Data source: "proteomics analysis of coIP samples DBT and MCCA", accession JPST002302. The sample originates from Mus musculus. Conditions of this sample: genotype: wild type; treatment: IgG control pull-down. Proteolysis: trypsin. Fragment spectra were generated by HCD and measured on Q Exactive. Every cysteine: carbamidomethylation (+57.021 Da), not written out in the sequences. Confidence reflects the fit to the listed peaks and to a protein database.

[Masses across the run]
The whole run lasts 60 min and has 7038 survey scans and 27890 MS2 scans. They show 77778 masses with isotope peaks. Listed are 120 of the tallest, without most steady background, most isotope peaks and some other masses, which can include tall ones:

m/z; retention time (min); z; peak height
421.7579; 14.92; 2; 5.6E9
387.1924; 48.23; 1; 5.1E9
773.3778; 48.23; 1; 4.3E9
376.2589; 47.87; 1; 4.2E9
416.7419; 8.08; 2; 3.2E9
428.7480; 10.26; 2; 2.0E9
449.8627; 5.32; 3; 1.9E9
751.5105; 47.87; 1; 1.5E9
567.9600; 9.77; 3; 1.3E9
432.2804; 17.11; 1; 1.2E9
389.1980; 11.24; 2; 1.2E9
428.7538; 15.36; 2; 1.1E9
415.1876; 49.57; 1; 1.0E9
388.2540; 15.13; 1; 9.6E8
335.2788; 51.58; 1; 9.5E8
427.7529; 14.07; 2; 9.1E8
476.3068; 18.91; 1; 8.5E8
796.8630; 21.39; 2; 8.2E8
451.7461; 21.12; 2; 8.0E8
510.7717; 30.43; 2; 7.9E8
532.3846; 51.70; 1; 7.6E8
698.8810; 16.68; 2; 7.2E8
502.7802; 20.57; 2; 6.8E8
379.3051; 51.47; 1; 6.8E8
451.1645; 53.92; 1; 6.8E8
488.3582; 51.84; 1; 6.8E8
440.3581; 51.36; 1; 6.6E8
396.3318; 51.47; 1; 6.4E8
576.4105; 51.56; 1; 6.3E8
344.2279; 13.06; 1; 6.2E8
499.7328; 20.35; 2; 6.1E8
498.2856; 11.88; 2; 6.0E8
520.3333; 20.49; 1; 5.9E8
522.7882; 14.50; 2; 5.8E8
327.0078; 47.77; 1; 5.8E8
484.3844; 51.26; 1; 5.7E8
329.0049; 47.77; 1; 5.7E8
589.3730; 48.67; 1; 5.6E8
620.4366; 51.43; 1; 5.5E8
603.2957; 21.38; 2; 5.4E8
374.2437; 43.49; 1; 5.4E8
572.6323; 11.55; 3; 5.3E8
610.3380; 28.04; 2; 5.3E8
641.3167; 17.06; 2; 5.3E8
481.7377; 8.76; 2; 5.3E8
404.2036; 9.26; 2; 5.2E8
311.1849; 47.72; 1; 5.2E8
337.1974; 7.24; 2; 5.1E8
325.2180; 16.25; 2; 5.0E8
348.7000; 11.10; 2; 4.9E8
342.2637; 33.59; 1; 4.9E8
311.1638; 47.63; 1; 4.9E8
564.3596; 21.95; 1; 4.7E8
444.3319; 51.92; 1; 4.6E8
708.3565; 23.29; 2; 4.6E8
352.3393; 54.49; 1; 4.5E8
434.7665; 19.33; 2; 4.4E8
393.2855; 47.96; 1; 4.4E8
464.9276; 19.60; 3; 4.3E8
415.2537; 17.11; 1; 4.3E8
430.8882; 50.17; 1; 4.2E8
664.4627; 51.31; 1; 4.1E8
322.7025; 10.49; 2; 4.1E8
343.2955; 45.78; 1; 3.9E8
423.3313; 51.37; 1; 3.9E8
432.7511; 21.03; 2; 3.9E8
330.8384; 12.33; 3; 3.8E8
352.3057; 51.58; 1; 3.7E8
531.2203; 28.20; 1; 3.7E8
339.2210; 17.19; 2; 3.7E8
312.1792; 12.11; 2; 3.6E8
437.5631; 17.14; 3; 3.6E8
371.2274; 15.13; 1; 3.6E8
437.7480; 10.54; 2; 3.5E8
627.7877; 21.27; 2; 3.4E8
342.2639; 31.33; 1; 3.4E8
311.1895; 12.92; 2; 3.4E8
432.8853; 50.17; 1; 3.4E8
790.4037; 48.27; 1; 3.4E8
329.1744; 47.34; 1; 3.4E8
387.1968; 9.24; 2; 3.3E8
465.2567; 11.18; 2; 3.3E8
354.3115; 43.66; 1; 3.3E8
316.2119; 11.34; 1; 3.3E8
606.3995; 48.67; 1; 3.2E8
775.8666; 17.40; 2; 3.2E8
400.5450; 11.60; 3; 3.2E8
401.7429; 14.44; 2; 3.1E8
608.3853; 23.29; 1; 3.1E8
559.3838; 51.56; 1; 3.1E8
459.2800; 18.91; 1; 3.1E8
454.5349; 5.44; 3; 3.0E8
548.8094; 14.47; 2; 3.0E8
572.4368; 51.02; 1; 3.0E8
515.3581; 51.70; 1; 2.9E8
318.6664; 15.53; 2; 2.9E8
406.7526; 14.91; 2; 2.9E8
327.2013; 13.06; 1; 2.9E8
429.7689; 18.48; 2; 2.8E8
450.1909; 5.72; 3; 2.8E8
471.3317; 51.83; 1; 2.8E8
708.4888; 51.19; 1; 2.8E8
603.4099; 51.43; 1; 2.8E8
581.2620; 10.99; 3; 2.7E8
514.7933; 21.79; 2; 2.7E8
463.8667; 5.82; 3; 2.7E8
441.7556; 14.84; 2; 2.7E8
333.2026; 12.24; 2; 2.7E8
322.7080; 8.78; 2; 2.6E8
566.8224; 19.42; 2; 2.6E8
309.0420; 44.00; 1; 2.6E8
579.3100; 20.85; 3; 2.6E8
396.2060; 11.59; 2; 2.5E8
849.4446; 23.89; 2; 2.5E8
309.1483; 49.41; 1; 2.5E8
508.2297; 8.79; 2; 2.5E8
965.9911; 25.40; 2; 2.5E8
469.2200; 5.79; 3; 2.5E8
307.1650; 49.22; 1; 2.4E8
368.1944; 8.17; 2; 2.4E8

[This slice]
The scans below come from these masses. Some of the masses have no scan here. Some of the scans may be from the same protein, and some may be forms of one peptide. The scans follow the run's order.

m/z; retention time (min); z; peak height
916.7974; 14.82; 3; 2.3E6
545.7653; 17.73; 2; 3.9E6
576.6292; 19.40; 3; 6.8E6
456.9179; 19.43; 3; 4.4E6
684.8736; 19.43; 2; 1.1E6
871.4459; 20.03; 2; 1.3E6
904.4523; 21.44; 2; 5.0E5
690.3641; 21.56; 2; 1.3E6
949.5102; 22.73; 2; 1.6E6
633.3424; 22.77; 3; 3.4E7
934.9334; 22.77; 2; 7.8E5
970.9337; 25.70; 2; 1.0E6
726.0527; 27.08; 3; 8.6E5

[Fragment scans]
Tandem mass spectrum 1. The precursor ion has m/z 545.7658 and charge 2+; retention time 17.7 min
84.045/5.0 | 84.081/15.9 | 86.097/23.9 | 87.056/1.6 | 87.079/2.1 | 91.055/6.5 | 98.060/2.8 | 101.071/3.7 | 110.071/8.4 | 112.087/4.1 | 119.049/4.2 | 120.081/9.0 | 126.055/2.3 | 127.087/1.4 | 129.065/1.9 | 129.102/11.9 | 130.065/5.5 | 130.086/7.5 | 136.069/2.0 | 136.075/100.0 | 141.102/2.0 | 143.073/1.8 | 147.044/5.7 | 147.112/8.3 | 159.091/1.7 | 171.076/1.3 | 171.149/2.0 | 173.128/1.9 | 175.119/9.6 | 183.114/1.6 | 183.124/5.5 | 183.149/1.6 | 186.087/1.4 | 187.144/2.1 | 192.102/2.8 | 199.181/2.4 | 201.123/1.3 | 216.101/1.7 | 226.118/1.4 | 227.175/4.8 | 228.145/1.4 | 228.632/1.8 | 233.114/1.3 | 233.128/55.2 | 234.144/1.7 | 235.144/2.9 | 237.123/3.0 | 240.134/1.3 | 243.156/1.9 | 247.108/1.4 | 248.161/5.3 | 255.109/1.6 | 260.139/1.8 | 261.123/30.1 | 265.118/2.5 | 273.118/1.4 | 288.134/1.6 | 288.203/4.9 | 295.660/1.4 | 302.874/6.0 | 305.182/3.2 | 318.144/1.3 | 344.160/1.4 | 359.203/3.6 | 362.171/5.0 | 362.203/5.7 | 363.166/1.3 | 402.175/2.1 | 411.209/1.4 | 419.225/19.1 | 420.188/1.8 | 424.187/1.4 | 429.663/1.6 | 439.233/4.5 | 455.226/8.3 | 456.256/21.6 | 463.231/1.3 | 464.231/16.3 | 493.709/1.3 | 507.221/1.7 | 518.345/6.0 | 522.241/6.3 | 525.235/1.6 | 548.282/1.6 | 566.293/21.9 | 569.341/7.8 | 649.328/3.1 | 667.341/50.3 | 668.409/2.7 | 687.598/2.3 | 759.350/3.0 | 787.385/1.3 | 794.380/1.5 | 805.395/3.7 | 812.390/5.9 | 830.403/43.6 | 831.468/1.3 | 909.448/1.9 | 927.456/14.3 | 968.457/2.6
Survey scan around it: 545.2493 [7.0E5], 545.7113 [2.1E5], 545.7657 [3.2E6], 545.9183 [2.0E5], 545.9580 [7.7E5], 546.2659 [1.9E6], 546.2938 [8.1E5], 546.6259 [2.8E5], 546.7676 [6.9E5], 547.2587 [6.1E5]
Candidate peptides:
1. YPYTFGGGTK, 99%
From: Ig kappa chain V-II region 7S34.1 (P01630)
Peak annotations: 147.11 = y1, 248.16 = y2, 305.18 = y3, 362.20 = y4, 419.23 = y5, 566.29 = y6, 667.34 = y7, 830.40 = y8, 927.46 = y9, 464.23 = y9^2+, 261.12 = b2, 424.19 = b3, 525.24 = b4, 129.10 = y1-H2O, 130.09 = y1-NH3, 548.28 = y6-H2O, 649.33 = y7-H2O, 812.39 = y8-H2O, 909.45 = y9-H2O, 455.23 = y9-H2O^2+, 507.22 = b4-H2O, 233.13 = a2, 237.12 = YT-CO internal, 247.11 = YT-H2O internal, 265.12 = YT internal, 273.12 = GGGT internal, 344.16 = PYT-H2O internal, 362.17 = PYT internal, 363.17 = TFGG internal, 84.08 = Imm-K-NH3, 120.08 = Imm-F, 136.08 = Imm-Y

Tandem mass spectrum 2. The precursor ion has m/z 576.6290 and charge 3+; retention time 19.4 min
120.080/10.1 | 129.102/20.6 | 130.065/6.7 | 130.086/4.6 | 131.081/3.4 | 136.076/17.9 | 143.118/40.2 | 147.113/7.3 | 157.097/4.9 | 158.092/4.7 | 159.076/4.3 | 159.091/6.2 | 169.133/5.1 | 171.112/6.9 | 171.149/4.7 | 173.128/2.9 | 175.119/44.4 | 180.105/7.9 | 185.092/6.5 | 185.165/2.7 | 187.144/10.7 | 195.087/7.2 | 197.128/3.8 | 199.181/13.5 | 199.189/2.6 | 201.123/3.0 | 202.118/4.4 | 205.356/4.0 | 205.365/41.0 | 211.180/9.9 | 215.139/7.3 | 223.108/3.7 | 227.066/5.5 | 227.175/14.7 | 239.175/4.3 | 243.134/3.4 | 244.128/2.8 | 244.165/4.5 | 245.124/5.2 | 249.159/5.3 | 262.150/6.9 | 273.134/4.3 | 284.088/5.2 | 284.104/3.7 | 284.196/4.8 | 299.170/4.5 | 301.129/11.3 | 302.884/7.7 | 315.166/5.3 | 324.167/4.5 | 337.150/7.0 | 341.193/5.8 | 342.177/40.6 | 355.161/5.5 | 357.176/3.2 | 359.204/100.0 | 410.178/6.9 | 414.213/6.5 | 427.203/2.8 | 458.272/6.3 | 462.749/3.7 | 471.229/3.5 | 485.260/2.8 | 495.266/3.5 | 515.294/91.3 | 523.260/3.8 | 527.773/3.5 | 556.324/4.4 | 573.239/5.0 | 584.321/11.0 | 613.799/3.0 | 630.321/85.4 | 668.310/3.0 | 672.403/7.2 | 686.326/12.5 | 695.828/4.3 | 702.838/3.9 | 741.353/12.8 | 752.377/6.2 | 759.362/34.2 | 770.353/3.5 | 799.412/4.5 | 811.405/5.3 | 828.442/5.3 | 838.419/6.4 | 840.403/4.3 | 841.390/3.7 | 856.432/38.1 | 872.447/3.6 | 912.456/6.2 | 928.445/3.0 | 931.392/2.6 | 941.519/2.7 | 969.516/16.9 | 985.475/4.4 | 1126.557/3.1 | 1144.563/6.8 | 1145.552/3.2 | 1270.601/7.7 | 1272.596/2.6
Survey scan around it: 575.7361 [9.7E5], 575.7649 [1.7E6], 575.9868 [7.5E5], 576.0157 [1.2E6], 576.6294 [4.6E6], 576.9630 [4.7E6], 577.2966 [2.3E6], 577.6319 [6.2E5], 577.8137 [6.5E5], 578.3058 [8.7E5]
Candidate peptides:
1. GLIYHGTNLEDGVPSR, 99%
From: Immunoglobulin kappa chain variable 14-100 (Igkv14-100, A0A0G2JG36)
Peak annotations: 175.12 = y1, 262.15 = y2, 359.20 = y3, 180.11 = y3^2+, 458.27 = y4, 515.29 = y5, 630.32 = y6, 759.36 = y7, 872.45 = y8, 1144.56 = y11, 171.11 = b2, 284.20 = b3, 584.32 = b5, 856.43 = b8, 969.52 = b9, 485.26 = b9^2+, 1270.60 = b12, 158.09 = y1-NH3, 245.12 = y2-NH3, 341.19 = y3-H2O, 342.18 = y3-NH3, 741.35 = y7-H2O, 1126.56 = y11-H2O, 838.42 = b8-H2O, 143.12 = a2, 556.32 = a5, 941.52 = a9, 129.10 = GV-CO internal, 131.08 = GT-CO internal, 157.10 = GV internal, 159.08 = GT internal, 169.13 = VP-CO internal, 185.09 = PS internal, 195.09 = HG internal, 197.13 = VP internal, 199.18 = LI-CO internal, 215.14 = LE-CO internal, 227.18 = LI internal, 243.13 = LE internal, 273.13 = YH-CO internal, 301.13 = YH internal, 357.18 = NLE internal, 410.18 = HGTN internal, 414.21 = IYH internal, 136.08 = Imm-Y

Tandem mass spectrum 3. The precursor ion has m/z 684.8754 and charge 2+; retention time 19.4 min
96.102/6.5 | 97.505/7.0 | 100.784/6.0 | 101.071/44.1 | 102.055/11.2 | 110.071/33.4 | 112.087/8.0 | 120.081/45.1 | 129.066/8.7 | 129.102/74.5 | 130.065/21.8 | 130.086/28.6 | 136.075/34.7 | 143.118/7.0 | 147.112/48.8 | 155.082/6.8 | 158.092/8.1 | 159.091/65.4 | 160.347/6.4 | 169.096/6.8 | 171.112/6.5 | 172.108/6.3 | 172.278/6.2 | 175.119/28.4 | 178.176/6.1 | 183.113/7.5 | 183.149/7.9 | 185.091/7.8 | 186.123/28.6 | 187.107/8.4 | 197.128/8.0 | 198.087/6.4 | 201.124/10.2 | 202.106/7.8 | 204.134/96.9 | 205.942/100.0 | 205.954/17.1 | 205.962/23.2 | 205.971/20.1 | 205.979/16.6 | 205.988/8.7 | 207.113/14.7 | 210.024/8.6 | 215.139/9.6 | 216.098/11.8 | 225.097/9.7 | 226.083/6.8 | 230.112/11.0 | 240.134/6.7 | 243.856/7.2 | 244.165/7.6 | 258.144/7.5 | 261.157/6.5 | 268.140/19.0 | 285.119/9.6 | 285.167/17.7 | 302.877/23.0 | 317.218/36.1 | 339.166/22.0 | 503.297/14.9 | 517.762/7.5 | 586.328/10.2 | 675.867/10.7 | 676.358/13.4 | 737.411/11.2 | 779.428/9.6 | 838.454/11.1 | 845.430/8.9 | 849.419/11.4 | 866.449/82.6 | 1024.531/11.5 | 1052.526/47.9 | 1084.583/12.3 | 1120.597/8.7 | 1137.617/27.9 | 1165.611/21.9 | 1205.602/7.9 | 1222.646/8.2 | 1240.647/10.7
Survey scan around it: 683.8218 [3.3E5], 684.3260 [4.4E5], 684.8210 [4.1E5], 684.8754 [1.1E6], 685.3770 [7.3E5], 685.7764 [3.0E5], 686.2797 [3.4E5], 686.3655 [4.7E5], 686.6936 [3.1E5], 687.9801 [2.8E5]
Candidate peptides:
1. QRPGQGLEWIGK, 99%
From: Ig-like domain-containing protein (Q9D8L4)
Peak annotations: 147.11 = y1, 204.13 = y2, 317.22 = y3, 503.30 = y4, 1084.58 = y10, 285.17 = b2, 737.41 = b7, 866.45 = b8, 1052.53 = b9, 1165.61 = b10, 129.10 = y1-H2O, 130.09 = y1-NH3, 186.12 = y2-H2O, 187.11 = y2-NH3, 268.14 = b2-NH3, 849.42 = b8-NH3, 517.76 = b9-H2O^2+, 1205.60 = b11-NH3, 101.07 = a1, 838.45 = a8, 1024.53 = a9, 1137.62 = a10, 675.87 = prec-H2O^2+, 676.36 = prec-NH3^2+, 143.12 = GL-CO internal, 155.08 = PG internal, 171.11 = GL internal, 102.06 = Imm-E, 112.09 = Imm-R-NH3, 159.09 = Imm-W

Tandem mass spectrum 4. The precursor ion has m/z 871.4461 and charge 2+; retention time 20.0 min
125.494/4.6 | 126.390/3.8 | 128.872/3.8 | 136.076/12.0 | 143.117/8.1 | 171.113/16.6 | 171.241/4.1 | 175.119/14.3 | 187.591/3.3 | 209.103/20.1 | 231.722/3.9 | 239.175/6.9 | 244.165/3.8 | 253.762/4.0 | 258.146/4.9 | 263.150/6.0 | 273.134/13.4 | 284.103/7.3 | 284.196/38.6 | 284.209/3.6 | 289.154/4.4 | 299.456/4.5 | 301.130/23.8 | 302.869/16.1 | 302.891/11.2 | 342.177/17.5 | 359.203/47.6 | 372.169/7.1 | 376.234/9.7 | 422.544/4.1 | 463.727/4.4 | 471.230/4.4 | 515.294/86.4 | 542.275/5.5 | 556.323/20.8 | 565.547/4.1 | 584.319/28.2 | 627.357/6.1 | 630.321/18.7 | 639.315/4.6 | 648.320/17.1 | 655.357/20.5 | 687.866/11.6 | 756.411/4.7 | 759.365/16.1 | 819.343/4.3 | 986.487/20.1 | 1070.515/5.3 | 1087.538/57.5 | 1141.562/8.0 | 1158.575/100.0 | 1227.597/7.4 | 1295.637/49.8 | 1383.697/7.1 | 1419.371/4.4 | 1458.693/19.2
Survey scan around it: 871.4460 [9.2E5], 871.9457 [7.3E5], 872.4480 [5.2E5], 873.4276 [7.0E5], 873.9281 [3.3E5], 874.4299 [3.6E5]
Candidate peptides: unknown

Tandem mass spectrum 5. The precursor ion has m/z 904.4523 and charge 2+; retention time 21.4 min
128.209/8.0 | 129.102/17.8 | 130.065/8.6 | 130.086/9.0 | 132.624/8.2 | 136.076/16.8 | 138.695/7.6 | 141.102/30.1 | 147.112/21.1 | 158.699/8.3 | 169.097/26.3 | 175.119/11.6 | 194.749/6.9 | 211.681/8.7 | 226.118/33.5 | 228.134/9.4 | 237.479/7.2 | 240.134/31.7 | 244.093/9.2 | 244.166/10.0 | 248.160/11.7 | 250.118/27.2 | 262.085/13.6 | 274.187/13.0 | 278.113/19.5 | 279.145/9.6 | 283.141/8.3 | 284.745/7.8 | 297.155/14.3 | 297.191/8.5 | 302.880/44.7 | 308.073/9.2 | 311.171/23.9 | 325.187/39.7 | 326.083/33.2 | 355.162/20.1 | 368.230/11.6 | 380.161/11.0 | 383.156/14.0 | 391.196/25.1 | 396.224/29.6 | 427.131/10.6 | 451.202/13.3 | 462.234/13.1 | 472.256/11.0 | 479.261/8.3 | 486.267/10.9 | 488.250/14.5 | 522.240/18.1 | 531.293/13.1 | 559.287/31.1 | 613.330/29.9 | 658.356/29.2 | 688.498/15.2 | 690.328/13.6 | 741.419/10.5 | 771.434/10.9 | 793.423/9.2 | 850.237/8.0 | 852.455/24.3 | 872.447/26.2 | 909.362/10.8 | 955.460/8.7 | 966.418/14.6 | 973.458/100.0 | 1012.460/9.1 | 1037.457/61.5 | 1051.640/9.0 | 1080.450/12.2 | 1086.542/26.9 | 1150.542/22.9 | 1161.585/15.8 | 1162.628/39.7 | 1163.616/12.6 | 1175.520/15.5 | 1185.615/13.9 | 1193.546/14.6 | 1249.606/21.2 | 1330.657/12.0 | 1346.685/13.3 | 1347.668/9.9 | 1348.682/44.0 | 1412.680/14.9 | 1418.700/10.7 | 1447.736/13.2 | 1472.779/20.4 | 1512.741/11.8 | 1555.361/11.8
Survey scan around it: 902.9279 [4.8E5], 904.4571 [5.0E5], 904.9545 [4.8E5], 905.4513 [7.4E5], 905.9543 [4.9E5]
Candidate peptides:
1. APQVYVLPPPAEEM(+15.99)TK plus a sodium ion in place of a proton (+21.982 Da), site not determined, 60%
2. APQVYVLP(+15.99)PPAEEMTK with a sodium ion in place of a proton (+21.982 Da) (unlocalised), 10%
3. APQVYVLPP(+15.99)PAEEMTK + a sodium ion in place of a proton (+21.982 Da) (site open), 10%
4. APQVYVLPPP(+15.99)AEEMTK, carrying a sodium ion in place of a proton (+21.982 Da) at an undetermined site, 10%
Too few site-determining ions to place the modification firmly.
From: Ig-like domain-containing protein (Q9D8L4)
Peak annotations for the leading candidate: 147.11 = y1, 248.16 = y2, 1037.46 = y9, 1150.54 = y10, 1249.61 = y11, 1412.68 = y12, 169.10 = b2, 297.16 = b3, 396.22 = b4, 559.29 = b5, 658.36 = b6, 771.43 = b7, 129.10 = y1-H2O, 130.09 = y1-NH3, 973.46 = y9-CH4SO, 1086.54 = y10-CH4SO, 1185.62 = y11-CH4SO, 1348.68 = y12-CH4SO, 1447.74 = y13-CH4SO, 279.15 = b3-H2O, 141.10 = a2, 368.23 = a4, 531.29 = a5, 872.45 = prec-CH4SO^2+, 325.19 = PQV internal, 391.20 = QVY internal, 488.25 = PQVY internal, 136.08 = Imm-Y

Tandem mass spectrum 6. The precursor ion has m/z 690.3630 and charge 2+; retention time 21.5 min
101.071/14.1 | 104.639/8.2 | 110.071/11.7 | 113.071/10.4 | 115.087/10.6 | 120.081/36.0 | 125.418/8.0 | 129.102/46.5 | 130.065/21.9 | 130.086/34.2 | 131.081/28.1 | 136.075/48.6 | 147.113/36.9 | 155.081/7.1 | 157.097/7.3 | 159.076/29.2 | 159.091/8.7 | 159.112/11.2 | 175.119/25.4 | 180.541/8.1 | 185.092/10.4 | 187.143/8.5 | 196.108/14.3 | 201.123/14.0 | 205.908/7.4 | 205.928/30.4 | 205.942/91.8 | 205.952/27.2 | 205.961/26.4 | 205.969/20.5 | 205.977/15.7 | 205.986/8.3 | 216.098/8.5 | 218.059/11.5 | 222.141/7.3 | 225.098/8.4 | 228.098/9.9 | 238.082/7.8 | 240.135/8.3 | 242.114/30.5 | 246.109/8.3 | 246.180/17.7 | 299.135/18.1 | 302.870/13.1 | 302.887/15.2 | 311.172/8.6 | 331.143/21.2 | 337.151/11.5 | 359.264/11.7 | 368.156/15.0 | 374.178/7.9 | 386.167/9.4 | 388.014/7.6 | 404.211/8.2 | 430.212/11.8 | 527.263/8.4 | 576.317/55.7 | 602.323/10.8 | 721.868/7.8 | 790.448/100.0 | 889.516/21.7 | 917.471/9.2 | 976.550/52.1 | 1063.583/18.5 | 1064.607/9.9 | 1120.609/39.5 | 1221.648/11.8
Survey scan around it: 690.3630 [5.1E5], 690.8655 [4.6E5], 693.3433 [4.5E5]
Candidate peptides:
1. GTTGSSVTLGCLVK, 99%
From: Ig-like domain-containing protein (Q9D8L4)
Peak annotations: 147.11 = y1, 246.18 = y2, 359.26 = y3, 576.32 = y5, 790.45 = y7, 889.52 = y8, 976.55 = y9, 1063.58 = y10, 1120.61 = y11, 1221.65 = y12, 159.08 = b2, 129.10 = y1-H2O, 130.09 = y1-NH3, 602.32 = y12-H2O^2+, 242.11 = b3-H2O, 299.14 = b4-H2O, 386.17 = b5-H2O, 131.08 = a2, 201.12 = VT internal, 218.06 = GC internal, 228.10 = TGS-H2O internal, 246.11 = TGS internal, 331.14 = LGC internal, 430.21 = GCLV internal

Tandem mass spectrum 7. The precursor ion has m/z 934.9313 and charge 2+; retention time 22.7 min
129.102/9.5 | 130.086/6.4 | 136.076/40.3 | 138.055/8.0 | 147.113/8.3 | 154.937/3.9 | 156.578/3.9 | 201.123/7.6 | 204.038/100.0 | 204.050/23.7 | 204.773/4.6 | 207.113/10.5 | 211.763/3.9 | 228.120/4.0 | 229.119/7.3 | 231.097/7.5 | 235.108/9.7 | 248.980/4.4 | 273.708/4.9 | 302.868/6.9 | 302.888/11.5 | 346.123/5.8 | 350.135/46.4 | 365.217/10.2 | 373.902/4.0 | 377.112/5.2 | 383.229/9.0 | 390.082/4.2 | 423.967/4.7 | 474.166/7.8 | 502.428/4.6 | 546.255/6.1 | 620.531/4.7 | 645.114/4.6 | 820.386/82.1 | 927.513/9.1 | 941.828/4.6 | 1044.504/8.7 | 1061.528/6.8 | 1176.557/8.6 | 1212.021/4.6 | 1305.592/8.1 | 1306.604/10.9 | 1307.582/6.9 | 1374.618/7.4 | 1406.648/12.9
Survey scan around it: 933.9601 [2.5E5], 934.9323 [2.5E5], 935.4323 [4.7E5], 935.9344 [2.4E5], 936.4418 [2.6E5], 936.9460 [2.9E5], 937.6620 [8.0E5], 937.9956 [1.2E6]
Candidate peptides:
1. YADLTEDQLPSCESLK, 99%
From: Phosphoglycerate mutase 1 (Pgam1, Q9DBJ1)
Peak annotations: 147.11 = y1, 820.39 = y7, 1061.53 = y9, 1176.56 = y10, 1305.59 = y11, 1406.65 = y12, 235.11 = b2, 350.14 = b3, 129.10 = y1-H2O, 130.09 = y1-NH3, 1044.50 = y9-NH3, 546.26 = b5-H2O, 207.11 = a2, 201.12 = SL internal, 229.12 = DL internal, 231.10 = TE internal, 346.12 = TED internal, 377.11 = SCE internal, 474.17 = PSCE internal, 136.08 = Imm-Y, 1306.60 = y11 13C

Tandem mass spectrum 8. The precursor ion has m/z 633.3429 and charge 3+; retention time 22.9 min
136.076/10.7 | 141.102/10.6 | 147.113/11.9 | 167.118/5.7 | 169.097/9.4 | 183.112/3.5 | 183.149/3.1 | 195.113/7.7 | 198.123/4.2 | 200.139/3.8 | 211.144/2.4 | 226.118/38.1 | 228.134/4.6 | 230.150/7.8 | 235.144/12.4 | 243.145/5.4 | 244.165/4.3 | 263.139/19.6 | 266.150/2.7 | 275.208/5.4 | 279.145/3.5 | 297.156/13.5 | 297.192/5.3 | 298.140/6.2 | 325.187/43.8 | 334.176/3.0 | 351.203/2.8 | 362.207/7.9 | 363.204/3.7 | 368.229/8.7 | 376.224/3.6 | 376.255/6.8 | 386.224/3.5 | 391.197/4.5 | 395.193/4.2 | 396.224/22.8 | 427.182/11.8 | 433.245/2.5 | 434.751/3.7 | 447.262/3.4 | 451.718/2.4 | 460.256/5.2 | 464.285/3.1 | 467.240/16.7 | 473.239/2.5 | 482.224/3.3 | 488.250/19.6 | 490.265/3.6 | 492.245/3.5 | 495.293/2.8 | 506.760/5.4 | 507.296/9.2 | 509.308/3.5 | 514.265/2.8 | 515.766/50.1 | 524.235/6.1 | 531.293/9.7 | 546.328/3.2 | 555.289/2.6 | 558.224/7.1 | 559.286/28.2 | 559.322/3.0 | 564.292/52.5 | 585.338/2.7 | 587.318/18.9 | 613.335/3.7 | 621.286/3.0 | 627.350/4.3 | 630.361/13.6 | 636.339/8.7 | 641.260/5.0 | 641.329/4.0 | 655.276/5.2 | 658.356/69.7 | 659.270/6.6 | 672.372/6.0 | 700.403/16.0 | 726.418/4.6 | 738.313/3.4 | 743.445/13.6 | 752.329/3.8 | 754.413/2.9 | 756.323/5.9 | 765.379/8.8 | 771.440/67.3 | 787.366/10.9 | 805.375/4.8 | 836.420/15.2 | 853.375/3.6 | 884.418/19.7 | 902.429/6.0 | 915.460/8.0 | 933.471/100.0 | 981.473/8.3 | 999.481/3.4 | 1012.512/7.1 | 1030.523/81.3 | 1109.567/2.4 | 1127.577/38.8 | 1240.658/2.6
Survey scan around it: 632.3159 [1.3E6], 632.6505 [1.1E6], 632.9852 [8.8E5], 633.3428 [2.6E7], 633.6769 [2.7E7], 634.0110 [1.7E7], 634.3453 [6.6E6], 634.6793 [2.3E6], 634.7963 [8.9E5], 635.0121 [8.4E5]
Candidate peptides:
1. APQVYVLPPPAEEMTKK, 98%
From: Ig-like domain-containing protein (Q9D8L4)
Peak annotations: 147.11 = y1, 275.21 = y2, 376.26 = y3, 507.30 = y4, 636.34 = y5, 765.38 = y6, 836.42 = y7, 933.47 = y8, 467.24 = y8^2+, 1030.52 = y9, 515.77 = y9^2+, 1127.58 = y10, 564.29 = y10^2+, 1240.66 = y11, 169.10 = b2, 297.16 = b3, 396.22 = b4, 559.29 = b5, 658.36 = b6, 771.44 = b7, 490.27 = y4-NH3, 915.46 = y8-H2O, 1012.51 = y9-H2O, 506.76 = y9-H2O^2+, 1109.57 = y10-H2O, 555.29 = y10-H2O^2+, 279.15 = b3-H2O, 641.33 = b6-NH3, 754.41 = b7-NH3, 141.10 = a2, 368.23 = a4, 531.29 = a5, 630.36 = a6, 743.45 = a7, 167.12 = PP-CO internal, 183.15 = LP-CO internal, 195.11 = PP internal, 198.12 = PQ-CO internal, 200.14 = QV-CO internal, 211.14 = LP internal, 226.12 = PQ internal, 228.13 = QV internal, 230.15 = TK internal, 235.14 = VY-CO internal, 263.14 = VY internal, 266.15 = PPA internal, 298.14 = PAE internal, 325.19 = PQV internal, 362.21 = VYV internal, 363.20 = PPPA internal, 376.22 = YVL internal, 391.20 = QVY internal, 395.19 = PPAE internal, 427.18 = PAEE internal, 488.25 = PQVY internal, 492.25 = PPPAE internal, 524.24 = PPAEE internal, 558.22 = PAEEM internal, 587.32 = PQVYV internal, 621.29 = PPPAEE internal, 655.28 = PPAEEM internal, 659.27 = PAEEMT internal, 700.40 = PQVYVL internal, 136.08 = Imm-Y

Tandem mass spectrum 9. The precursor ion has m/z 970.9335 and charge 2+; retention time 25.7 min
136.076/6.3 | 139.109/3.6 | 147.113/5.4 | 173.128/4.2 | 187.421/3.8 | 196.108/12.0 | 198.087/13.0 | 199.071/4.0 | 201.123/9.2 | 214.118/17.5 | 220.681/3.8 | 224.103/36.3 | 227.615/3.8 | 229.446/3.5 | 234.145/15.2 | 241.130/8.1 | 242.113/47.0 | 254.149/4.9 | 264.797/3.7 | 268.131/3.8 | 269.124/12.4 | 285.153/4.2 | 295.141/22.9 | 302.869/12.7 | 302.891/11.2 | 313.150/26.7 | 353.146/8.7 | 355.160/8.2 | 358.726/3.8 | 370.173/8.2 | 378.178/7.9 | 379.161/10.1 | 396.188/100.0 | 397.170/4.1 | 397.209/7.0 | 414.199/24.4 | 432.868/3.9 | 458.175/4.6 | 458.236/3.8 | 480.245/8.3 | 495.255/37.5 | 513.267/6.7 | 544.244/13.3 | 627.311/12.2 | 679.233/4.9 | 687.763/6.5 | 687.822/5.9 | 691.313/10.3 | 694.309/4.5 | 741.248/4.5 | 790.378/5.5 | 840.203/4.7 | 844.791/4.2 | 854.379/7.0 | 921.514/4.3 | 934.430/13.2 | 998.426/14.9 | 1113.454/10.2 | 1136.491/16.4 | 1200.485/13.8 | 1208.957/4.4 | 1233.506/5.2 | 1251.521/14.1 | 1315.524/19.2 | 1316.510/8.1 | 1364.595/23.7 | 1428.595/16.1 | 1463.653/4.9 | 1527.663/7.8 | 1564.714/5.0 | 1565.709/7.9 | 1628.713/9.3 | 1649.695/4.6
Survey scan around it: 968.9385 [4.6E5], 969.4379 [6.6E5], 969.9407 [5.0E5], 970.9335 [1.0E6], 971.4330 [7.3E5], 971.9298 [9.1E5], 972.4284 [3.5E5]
Candidate peptides:
1. (+26.02)-NTATVLDSDGSYFM(+15.99)YSK, 90%
From: Ig-like domain-containing protein (Q9D8L4)
Peak annotations: 147.11 = y1, 234.15 = y2, 397.21 = y3, 544.24 = y4, 691.31 = y5, 854.38 = y6, 998.43 = y8, 1113.45 = y9, 1200.49 = y10, 1315.52 = y11, 1428.60 = y12, 1527.66 = y13, 1628.71 = y14, 242.11 = b2, 313.15 = b3, 414.20 = b4, 513.27 = b5, 480.25 = y4-CH4SO, 627.31 = y5-CH4SO, 790.38 = y6-CH4SO, 934.43 = y8-CH4SO, 1136.49 = y10-CH4SO, 1251.52 = y11-CH4SO, 1364.60 = y12-CH4SO, 1564.71 = y14-CH4SO, 224.10 = b2-H2O, 295.14 = b3-H2O, 396.19 = b4-H2O, 397.17 = b4-NH3, 495.26 = b5-H2O, 214.12 = a2, 285.15 = a3, 173.13 = TV-CO internal, 201.12 = TV internal, 458.18 = YFM(+15.99) internal, 136.08 = Imm-Y, 1565.71 = y14-CH4SO 13C

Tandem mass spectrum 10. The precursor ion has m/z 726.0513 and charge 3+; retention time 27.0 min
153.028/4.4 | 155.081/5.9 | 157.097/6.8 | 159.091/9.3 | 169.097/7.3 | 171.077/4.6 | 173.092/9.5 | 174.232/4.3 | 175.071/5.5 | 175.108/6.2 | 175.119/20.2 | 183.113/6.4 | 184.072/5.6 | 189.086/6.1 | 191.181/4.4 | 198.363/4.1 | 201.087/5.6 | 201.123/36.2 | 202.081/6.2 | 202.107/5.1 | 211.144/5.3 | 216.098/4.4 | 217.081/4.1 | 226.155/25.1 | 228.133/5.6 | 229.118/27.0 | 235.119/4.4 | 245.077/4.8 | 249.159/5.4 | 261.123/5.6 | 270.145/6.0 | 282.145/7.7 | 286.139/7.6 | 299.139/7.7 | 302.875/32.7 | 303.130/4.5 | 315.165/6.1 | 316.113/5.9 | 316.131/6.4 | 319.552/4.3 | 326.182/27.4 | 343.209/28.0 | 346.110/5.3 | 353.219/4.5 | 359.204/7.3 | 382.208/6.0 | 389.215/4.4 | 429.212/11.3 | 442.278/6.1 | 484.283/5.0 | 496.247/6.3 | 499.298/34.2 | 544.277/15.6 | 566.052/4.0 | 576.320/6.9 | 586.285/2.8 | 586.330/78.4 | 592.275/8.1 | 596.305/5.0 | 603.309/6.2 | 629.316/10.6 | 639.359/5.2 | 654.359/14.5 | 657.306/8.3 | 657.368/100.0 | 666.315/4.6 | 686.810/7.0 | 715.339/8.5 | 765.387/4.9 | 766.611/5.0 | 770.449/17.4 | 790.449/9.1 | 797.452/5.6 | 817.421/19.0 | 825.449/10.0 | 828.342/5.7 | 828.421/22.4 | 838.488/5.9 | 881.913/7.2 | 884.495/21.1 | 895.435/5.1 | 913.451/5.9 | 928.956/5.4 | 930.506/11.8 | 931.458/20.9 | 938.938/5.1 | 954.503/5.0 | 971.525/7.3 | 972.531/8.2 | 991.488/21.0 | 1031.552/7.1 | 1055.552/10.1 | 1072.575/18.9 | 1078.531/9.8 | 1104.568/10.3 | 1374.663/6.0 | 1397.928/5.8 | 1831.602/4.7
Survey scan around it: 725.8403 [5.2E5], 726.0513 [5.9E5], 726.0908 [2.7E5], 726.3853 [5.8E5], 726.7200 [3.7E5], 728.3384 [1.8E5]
Candidate peptides:
1. SSPKPW(+31.99)IYLTSNLASGVPAR, 85%
From: Immunoglobulin kappa variable 4-68 (Igkv4-68, A0A0B4J1I7)
Peak annotations: 175.12 = y1, 343.21 = y3, 442.28 = y4, 499.30 = y5, 586.33 = y6, 657.37 = y7, 770.45 = y8, 884.50 = y9, 971.53 = y10, 1072.58 = y11, 175.07 = b2, 715.34 = b6, 828.42 = b7, 991.49 = b8, 496.25 = b8^2+, 1104.57 = b9, 603.31 = b10^2+, 326.18 = y3-NH3, 639.36 = y7-H2O, 954.50 = y10-NH3, 1055.55 = y11-NH3, 382.21 = b4-H2O, 544.28 = b9-NH3^2+, 157.10 = GV internal, 169.10 = PA internal, 171.08 = TS-H2O internal, 184.07 = SN-H2O internal, 189.09 = TS internal, 202.08 = SN internal, 216.10 = ASG internal, 226.16 = PK internal, 228.13 = NL internal, 303.13 = TSN internal, 315.17 = SNL internal, 316.13 = PW(+31.99) internal, 429.21 = PW(+31.99)I internal, 592.28 = PW(+31.99)IY internal, 654.36 = PKPW(+31.99)I internal, 817.42 = PKPW(+31.99)IY internal, 159.09 = Imm-W, 972.53 = y10 13C

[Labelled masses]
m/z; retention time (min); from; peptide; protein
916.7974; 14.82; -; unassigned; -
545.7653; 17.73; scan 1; YPYTFGGGTK; Ig kappa chain V-II region 7S34.1 (P01630)
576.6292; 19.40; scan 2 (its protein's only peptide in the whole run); GLIYHGTNLEDGVPSR; Igkv14-100 (rests on one peptide)
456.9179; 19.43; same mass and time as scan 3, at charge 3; QRPGQGLEWIGK; Ig-like domain-containing protein (Q9D8L4)
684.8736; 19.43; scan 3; QRPGQGLEWIGK; Ig-like domain-containing protein (Q9D8L4)
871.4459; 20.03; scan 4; unassigned; -
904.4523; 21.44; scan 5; APQVYVLPPPAEEM(+15.99)TK and a sodium ion in place of a proton (+21.982 Da), position not fixed by the fragments (site uncertain); Ig-like domain-containing protein (Q9D8L4)
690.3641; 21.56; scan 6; GTTGSSVTLGCLVK; Ig-like domain-containing protein (Q9D8L4)
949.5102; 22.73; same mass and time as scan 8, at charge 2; APQVYVLPPPAEEMTKK; Ig-like domain-containing protein (Q9D8L4)
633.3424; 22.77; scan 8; APQVYVLPPPAEEMTKK; Ig-like domain-containing protein (Q9D8L4)
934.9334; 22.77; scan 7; YADLTEDQLPSCESLK; Pgam1
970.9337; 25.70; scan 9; (+26.02)-NTATVLDSDGSYFM(+15.99)YSK; Ig-like domain-containing protein (Q9D8L4)
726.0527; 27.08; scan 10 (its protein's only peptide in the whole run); SSPKPW(+31.99)IYLTSNLASGVPAR; Igkv4-68 (rests on one peptide)

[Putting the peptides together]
- Scans 3, 5, 6, 8 and 9: 5 peptides of Ig-like domain-containing protein (Q9D8L4). These scans cover residues 58-69, 155-168, 371-387 and 419-435 of its 473 residues.